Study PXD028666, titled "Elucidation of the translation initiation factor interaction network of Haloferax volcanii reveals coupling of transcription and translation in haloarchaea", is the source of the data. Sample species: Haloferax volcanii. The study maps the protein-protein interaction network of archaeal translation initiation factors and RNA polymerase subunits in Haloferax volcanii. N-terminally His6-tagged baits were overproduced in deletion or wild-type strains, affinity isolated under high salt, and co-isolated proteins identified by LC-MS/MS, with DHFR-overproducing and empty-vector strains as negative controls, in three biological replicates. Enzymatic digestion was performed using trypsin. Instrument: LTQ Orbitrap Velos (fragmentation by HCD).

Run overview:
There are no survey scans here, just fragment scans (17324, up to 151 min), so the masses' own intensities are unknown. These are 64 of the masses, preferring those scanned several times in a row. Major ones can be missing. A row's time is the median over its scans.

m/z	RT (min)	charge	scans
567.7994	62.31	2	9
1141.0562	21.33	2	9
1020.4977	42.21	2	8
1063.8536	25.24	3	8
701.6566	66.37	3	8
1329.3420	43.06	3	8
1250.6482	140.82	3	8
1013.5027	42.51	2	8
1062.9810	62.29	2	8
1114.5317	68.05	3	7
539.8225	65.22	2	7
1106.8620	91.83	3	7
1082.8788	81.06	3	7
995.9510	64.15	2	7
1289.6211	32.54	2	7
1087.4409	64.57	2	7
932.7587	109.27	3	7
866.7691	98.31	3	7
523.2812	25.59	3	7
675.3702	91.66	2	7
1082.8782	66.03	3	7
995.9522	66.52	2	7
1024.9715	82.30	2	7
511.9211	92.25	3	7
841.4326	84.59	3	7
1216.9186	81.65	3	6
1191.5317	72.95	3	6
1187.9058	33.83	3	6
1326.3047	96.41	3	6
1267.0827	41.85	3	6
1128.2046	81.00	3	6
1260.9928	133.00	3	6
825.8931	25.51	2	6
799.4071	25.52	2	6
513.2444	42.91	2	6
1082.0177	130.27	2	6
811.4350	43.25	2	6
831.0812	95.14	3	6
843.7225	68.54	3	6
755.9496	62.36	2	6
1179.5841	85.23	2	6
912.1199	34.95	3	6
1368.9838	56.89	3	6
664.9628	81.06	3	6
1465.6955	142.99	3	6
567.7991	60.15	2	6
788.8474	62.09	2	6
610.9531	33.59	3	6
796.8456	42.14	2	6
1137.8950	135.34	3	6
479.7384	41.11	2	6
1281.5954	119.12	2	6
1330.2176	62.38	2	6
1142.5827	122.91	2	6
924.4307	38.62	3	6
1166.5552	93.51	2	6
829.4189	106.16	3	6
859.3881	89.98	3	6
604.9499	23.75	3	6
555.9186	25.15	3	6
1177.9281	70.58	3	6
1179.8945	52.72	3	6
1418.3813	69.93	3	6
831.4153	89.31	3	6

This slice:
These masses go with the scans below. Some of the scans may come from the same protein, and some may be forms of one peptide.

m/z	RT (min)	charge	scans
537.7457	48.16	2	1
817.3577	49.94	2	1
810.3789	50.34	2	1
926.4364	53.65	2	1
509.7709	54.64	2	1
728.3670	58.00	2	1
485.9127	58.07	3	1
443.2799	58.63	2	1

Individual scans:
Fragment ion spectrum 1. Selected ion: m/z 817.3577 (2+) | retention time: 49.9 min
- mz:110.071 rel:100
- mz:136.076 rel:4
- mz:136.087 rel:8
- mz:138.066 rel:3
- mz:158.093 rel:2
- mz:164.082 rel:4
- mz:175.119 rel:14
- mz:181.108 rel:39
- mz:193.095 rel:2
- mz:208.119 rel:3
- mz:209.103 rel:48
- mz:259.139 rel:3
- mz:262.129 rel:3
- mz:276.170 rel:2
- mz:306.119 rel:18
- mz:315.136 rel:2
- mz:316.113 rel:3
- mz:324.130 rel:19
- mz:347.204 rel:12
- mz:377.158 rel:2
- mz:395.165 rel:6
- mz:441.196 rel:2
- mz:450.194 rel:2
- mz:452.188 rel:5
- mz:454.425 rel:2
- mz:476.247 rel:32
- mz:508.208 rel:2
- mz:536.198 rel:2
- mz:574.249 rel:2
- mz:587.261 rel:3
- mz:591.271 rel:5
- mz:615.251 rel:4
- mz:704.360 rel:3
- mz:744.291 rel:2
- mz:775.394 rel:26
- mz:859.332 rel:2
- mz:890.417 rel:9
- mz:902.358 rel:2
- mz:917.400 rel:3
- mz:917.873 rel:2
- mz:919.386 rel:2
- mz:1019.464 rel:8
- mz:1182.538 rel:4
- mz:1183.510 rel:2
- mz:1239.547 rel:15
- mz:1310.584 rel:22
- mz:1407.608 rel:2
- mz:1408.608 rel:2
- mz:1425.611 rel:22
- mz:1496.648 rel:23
Leading candidate: HADAGYEDALDEATR
Confidence: very strong, 99%
Peak labels: 175.12 y1; 276.17 y2; 347.20 y3; 476.25 y4; 591.27 y5; 704.36 y6; 775.39 y7; 890.42 y8; 1019.46 y9; 1182.54 y10; 1239.55 y11; 1310.58 y12; 1425.61 y13; 1496.65 y14; 209.10 b2; 324.13 b3; 395.17 b4; 452.19 b5; 615.25 b6; 744.29 b7; 158.09 y1-NH3; 259.14 y2-NH3; 574.25 y5-NH3; 1407.61 y13-H2O; 306.12 b3-H2O; 377.16 b4-H2O; 181.11 a2; 587.26 a6; 316.11 EDA internal; 110.07 imm(H); 136.08 imm(Y); 1408.61 y13-H2O isotope

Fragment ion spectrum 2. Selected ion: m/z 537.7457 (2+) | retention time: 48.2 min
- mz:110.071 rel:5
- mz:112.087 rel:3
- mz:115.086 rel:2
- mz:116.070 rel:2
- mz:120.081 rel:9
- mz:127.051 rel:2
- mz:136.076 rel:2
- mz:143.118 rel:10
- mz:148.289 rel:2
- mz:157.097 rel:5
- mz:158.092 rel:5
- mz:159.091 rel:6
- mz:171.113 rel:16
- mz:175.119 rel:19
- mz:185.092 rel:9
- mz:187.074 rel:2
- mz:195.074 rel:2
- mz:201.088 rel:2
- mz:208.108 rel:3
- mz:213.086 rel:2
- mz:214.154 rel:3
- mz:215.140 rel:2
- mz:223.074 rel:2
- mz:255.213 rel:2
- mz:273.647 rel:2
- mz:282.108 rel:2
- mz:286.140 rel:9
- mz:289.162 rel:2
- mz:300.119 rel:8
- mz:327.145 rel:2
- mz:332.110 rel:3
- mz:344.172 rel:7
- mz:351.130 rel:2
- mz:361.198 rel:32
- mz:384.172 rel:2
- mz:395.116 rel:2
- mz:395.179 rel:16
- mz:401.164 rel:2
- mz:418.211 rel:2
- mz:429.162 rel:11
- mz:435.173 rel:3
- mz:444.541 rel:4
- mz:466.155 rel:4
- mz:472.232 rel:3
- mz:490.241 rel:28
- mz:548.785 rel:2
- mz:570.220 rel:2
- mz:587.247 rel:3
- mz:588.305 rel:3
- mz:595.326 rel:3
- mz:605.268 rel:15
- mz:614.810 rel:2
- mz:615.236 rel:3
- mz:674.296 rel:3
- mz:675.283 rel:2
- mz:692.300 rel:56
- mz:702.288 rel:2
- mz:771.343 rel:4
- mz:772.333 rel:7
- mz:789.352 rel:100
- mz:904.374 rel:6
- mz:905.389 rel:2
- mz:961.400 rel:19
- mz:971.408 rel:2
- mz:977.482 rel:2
Leading candidate: LGDPSDEWR
Confidence: very strong, 99%
Peak labels: 175.12 y1; 361.20 y2; 490.24 y3; 605.27 y4; 692.30 y5; 789.35 y6; 395.18 y6²⁺; 904.37 y7; 961.40 y8; 171.11 b2; 286.14 b3; 158.09 y1-NH3; 344.17 y2-NH3; 472.23 y3-H2O; 771.34 y6-H2O; 772.33 y6-NH3; 143.12 a2; 157.10 PS-CO internal; 185.09 PS internal; 213.09 DP internal; 282.11 DPS-H2O internal; 300.12 DPS internal; 332.11 SDE internal; 429.16 PSDE internal; 615.24 PSDEW internal; 112.09 imm(R-NH3); 159.09 imm(W)

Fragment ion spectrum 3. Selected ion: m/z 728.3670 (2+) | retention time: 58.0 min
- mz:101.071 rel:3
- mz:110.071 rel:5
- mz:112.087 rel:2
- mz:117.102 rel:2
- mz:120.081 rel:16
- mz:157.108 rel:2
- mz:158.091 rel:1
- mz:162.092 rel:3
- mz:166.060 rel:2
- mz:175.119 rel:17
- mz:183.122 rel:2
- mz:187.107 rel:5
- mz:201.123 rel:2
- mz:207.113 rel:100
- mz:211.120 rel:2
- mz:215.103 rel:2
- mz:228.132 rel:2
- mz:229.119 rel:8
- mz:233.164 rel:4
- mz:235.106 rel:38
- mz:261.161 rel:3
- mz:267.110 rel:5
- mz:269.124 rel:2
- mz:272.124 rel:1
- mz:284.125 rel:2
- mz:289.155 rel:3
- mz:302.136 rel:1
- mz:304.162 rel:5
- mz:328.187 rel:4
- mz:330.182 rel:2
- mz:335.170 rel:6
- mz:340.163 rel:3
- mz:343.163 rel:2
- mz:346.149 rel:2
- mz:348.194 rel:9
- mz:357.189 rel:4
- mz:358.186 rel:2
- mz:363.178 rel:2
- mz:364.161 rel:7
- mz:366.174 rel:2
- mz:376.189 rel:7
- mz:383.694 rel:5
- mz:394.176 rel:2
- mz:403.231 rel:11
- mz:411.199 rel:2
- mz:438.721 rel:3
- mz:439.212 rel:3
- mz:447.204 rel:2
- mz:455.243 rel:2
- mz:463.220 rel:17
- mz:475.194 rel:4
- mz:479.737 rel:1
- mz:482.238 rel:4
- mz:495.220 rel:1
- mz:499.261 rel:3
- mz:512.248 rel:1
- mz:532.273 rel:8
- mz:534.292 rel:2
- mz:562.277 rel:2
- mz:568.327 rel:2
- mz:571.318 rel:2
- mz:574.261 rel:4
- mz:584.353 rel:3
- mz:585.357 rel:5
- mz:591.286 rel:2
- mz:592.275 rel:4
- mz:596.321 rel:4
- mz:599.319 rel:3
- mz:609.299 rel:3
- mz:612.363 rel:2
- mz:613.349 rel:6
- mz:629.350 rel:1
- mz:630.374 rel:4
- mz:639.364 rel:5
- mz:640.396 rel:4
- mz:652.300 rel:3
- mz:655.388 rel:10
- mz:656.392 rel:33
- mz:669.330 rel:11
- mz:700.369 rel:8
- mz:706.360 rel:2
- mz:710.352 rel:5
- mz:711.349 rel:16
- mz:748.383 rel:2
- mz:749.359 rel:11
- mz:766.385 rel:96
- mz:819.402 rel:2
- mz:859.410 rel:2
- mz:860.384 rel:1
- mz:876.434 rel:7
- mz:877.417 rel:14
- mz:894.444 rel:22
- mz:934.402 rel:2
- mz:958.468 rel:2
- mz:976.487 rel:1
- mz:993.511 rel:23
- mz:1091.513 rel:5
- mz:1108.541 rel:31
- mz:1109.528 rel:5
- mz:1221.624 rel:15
Leading candidate: SFLDVQPHEVER
Confidence: very strong, 99%
Peak labels: 175.12 y1; 304.16 y2; 403.23 y3; 532.27 y4; 669.33 y5; 766.39 y6; 383.69 y6²⁺; 894.44 y7; 993.51 y8; 1108.54 y9; 1221.62 y10; 235.11 b2; 348.19 b3; 463.22 b4; 157.11 y1-H2O; 158.09 y1-NH3; 652.30 y5-NH3; 749.36 y6-NH3; 876.43 y7-H2O; 877.42 y7-NH3; 438.72 y7-H2O²⁺; 439.21 y7-NH3²⁺; 976.49 y8-NH3; 1091.51 y9-NH3; 330.18 b3-H2O; 207.11 a2; 187.11 DV-CO internal; 201.12 LD-CO internal; 215.10 DV internal; 229.12 LD internal; 233.16 FL-CO internal; 261.16 FL internal; 267.11 HE internal; 328.19 LDV internal; 343.16 DVQ internal; 346.15 PHE-H2O internal; 363.18 QPH internal; 364.16 PHE internal; 376.19 FLD internal; 495.22 HEVE internal; 592.28 PHEVE internal; 101.07 imm(Q); 110.07 imm(H); 112.09 imm(R-NH3); 120.08 imm(F)

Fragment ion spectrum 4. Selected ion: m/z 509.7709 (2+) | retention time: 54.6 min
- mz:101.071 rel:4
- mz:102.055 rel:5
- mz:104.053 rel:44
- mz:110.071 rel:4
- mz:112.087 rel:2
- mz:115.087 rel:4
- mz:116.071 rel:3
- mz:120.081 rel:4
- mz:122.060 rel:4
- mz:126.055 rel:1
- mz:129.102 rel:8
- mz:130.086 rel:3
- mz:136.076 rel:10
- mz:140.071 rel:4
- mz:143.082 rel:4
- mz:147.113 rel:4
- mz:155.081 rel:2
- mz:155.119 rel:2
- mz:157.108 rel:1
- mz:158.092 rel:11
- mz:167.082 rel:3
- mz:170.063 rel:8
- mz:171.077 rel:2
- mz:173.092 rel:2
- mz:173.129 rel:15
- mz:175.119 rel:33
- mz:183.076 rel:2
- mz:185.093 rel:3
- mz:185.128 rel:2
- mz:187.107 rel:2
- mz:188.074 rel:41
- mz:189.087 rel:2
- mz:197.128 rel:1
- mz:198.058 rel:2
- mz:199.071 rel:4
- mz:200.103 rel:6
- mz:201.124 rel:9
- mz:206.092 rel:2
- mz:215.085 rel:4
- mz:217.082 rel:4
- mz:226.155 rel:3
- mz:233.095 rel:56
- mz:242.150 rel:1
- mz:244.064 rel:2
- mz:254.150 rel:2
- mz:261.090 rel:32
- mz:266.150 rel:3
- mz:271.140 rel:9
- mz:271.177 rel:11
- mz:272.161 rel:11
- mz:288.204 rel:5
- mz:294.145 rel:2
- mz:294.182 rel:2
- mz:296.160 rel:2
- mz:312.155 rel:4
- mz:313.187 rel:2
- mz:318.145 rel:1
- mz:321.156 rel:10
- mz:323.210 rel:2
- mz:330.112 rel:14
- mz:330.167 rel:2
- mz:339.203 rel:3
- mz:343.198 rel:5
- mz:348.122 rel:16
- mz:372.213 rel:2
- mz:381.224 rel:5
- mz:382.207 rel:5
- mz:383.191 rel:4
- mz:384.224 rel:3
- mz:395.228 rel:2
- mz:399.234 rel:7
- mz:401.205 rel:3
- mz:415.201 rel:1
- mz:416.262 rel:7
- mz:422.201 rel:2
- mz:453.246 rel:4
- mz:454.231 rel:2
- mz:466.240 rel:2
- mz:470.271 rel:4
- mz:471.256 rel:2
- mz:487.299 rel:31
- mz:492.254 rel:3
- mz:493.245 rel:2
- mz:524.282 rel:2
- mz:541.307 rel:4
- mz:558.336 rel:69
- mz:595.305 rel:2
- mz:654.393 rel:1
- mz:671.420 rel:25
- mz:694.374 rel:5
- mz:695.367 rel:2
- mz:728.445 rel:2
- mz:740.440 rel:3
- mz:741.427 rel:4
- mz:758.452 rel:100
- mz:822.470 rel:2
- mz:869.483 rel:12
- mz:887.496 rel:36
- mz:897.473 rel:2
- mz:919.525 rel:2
Leading candidate: MESLAAQLR
Confidence: very strong, 99%
Peak labels: 175.12 y1; 288.20 y2; 416.26 y3; 487.30 y4; 558.34 y5; 671.42 y6; 758.45 y7; 887.50 y8; 261.09 b2; 348.12 b3; 157.11 y1-H2O; 158.09 y1-NH3; 271.18 y2-NH3; 399.23 y3-NH3; 470.27 y4-NH3; 541.31 y5-NH3; 654.39 y6-NH3; 740.44 y7-H2O; 741.43 y7-NH3; 869.48 y8-H2O; 330.11 b3-H2O; 233.10 a2; 115.09 AA-CO internal; 143.08 AA internal; 173.13 SL-CO internal; 185.13 LA internal; 189.09 ES-CO internal; 199.07 ES-H2O internal; 200.10 AQ internal; 201.12 SL internal; 217.08 ES internal; 242.15 QL internal; 254.15 SLA-H2O internal; 271.14 AAQ internal; 272.16 SLA internal; 312.16 ESL-H2O internal; 313.19 AQL internal; 330.17 ESL internal; 343.20 SLAA internal; 384.22 LAAQ internal; 401.21 ESLA internal; 101.07 imm(Q); 102.06 imm(E); 104.05 imm(M); 112.09 imm(R-NH3)

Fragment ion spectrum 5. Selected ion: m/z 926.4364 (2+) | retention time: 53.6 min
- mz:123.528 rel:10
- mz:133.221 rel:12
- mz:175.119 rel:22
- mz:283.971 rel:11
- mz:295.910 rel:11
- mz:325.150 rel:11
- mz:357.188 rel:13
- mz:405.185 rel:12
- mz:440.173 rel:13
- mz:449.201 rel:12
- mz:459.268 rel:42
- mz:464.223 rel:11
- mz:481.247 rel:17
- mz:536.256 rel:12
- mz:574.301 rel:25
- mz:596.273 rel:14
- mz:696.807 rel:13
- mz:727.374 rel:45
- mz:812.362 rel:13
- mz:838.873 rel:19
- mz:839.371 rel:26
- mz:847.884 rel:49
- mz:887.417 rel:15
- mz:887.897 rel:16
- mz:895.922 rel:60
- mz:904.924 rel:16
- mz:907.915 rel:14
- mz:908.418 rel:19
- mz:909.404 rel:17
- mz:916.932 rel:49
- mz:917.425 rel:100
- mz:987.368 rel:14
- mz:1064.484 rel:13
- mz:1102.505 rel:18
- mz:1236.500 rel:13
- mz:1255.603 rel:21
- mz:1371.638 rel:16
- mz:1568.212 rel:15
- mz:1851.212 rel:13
Leading candidate: none found

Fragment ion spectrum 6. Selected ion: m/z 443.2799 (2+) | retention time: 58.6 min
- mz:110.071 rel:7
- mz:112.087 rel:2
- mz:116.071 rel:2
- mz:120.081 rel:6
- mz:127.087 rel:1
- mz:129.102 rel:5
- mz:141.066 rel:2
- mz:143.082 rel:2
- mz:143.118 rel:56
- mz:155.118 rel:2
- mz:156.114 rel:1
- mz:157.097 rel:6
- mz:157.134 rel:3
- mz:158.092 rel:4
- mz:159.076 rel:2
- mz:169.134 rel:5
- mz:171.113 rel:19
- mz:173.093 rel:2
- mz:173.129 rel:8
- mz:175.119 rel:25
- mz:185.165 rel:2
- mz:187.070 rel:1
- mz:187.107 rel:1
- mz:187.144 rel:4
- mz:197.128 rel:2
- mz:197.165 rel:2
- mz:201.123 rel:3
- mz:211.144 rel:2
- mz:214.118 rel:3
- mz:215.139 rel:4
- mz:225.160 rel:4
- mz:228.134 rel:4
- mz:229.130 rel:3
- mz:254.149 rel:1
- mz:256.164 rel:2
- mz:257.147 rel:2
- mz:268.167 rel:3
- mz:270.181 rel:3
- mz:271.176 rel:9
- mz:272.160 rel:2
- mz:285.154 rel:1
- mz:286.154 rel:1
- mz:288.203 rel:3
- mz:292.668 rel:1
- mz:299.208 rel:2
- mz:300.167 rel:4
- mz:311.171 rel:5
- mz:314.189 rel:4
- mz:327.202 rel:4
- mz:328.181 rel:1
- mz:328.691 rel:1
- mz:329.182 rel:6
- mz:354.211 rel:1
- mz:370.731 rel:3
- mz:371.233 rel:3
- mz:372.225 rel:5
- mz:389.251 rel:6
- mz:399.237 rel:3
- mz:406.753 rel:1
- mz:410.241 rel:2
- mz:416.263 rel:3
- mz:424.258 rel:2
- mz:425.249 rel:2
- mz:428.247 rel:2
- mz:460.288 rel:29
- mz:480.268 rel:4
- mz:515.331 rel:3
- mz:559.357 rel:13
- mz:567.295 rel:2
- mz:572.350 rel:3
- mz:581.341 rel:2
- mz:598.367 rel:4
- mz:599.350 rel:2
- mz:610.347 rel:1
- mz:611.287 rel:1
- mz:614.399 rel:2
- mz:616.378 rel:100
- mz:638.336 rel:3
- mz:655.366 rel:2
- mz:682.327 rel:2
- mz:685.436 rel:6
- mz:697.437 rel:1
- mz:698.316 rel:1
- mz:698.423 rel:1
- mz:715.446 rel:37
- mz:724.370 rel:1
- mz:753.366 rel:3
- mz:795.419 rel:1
Leading candidate: GLVGVATIR
Confidence: very strong, 99%
Peak labels: 175.12 y1; 288.20 y2; 389.25 y3; 460.29 y4; 559.36 y5; 616.38 y6; 715.45 y7; 171.11 b2; 270.18 b3; 327.20 b4; 158.09 y1-NH3; 271.18 y2-NH3; 372.23 y3-NH3; 599.35 y6-NH3; 697.44 y7-H2O; 698.42 y7-NH3; 143.12 a2; 299.21 a4; 129.10 VG-CO internal; 157.10 VG internal; 173.09 AT internal; 187.14 TI-CO internal; 197.13 TI-H2O internal; 215.14 TI internal; 228.13 GVA internal; 254.15 VAT-H2O internal; 256.16 VGV internal; 272.16 VAT internal; 329.18 GVAT internal; 112.09 imm(R-NH3)

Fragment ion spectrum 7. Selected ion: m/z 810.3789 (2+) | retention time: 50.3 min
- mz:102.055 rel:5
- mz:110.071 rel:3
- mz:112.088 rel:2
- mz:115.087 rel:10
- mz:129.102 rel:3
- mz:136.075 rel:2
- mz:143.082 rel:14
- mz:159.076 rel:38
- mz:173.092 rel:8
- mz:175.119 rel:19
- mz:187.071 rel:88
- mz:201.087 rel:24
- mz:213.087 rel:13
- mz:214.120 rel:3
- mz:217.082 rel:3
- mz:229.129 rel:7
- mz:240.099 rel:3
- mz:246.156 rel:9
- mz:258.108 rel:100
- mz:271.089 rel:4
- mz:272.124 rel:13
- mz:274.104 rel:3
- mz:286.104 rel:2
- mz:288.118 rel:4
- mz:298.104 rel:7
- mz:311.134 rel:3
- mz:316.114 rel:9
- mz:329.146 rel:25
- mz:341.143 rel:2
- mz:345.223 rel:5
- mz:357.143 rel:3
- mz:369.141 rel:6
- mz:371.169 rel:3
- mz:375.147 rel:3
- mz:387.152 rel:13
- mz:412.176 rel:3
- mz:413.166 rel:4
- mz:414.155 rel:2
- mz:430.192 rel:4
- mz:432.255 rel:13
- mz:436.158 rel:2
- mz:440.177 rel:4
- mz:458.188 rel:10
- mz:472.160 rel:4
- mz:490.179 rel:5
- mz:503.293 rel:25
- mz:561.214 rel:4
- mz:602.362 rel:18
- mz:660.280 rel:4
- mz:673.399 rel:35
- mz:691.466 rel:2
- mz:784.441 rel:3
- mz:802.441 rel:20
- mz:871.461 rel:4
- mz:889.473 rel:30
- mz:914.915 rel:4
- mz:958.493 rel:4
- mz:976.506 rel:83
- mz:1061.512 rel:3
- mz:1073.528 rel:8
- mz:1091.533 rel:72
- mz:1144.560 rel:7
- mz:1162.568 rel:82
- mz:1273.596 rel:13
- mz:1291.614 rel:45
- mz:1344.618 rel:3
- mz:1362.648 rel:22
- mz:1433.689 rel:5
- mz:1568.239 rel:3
Leading candidate: DAAAEADSSEAVASVAR
Confidence: moderate, 75%
Lower-ranked matches: none of these [very weak, 25%]
Peak labels: 175.12 y1; 246.16 y2; 345.22 y3; 432.26 y4; 503.29 y5; 602.36 y6; 673.40 y7; 802.44 y8; 889.47 y9; 976.51 y10; 1091.53 y11; 1162.57 y12; 1291.61 y13; 1362.65 y14; 1433.69 y15; 187.07 b2; 258.11 b3; 329.15 b4; 458.19 b5; 229.13 y2-NH3; 871.46 y9-H2O; 958.49 y10-H2O; 1073.53 y11-H2O; 1144.56 y12-H2O; 1273.60 y13-H2O; 240.10 b3-H2O; 311.13 b4-H2O; 440.18 b5-H2O; 159.08 a2; 430.19 a5; 115.09 AA-CO internal; 143.08 AA internal; 173.09 AE-CO internal; 201.09 AE internal; 214.12 AAA internal; 217.08 SE internal; 272.12 AAE internal; 274.10 ADS internal; 288.12 SEA internal; 298.10 EAD-H2O internal; 316.11 EAD internal; 387.15 AEAD internal; 102.06 imm(E); 112.09 imm(R-NH3)

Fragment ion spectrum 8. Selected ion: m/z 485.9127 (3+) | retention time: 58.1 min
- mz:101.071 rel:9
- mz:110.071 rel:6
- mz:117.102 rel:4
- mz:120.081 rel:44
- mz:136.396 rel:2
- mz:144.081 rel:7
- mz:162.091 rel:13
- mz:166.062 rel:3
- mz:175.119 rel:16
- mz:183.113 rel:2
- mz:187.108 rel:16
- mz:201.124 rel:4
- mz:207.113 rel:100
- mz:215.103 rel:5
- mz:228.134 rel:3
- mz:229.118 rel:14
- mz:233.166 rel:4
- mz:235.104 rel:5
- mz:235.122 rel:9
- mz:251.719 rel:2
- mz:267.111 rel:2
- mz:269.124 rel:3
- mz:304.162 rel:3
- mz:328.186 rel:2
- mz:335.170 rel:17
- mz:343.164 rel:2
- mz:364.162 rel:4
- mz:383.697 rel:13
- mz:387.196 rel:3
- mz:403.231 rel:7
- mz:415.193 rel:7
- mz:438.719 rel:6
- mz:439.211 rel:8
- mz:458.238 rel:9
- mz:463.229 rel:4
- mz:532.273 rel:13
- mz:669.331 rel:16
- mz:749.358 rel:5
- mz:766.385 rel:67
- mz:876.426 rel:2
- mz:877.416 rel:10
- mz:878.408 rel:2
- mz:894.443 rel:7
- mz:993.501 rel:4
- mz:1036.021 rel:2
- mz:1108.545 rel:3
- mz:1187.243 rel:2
The same neutral mass as scan 3, at another charge and at about the same time. Recurring here: scan 3's y2, y3, y4, y5, y6, y6²⁺, y7 and y9.
Leading candidate: SFLDVQPHEVER
Confidence: very strong, 99%
Peak labels: 175.12 y1; 304.16 y2; 403.23 y3; 532.27 y4; 669.33 y5; 335.17 y5²⁺; 766.39 y6; 383.70 y6²⁺; 894.44 y7; 1108.55 y9; 749.36 y6-NH3; 876.43 y7-H2O; 877.42 y7-NH3; 438.72 y7-H2O²⁺; 439.21 y7-NH3²⁺; 207.11 a2; 187.11 DV-CO internal; 201.12 LD-CO internal; 215.10 DV internal; 228.13 VQ internal; 229.12 LD internal; 267.11 HE internal; 328.19 LDV internal; 364.16 PHE internal; 463.23 PHEV internal; 101.07 imm(Q); 110.07 imm(H); 120.08 imm(F)

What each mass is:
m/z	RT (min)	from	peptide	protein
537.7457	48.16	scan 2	LGDPSDEWR	hutU
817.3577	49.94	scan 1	HADAGYEDALDEATR	hutU
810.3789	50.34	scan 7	DAAAEADSSEAVASVAR (uncertain)	-
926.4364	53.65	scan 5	unknown	-
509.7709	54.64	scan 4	MESLAAQLR	GTP-binding protein (A0A8T5BXJ7)
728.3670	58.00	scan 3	SFLDVQPHEVER	GTP-binding protein (A0A8T5BXJ7)
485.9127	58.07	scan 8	SFLDVQPHEVER	GTP-binding protein (A0A8T5BXJ7)
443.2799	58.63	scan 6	GLVGVATIR	GTP-binding protein (A0A8T5BXJ7)

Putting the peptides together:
- Scans 1 and 2: 2 peptides of Probable urocanate hydratase (hutU, A0A8T5CG16). These scans cover residues 13-21 and 553-567 of its 620 residues.
- Scans 3, 4, 6 and 8: 3 peptides of GTP-binding protein (JK351_04035, A0A8T5BXJ7). These scans cover residues 39-47, 110-118 and 163-174 of its 534 residues.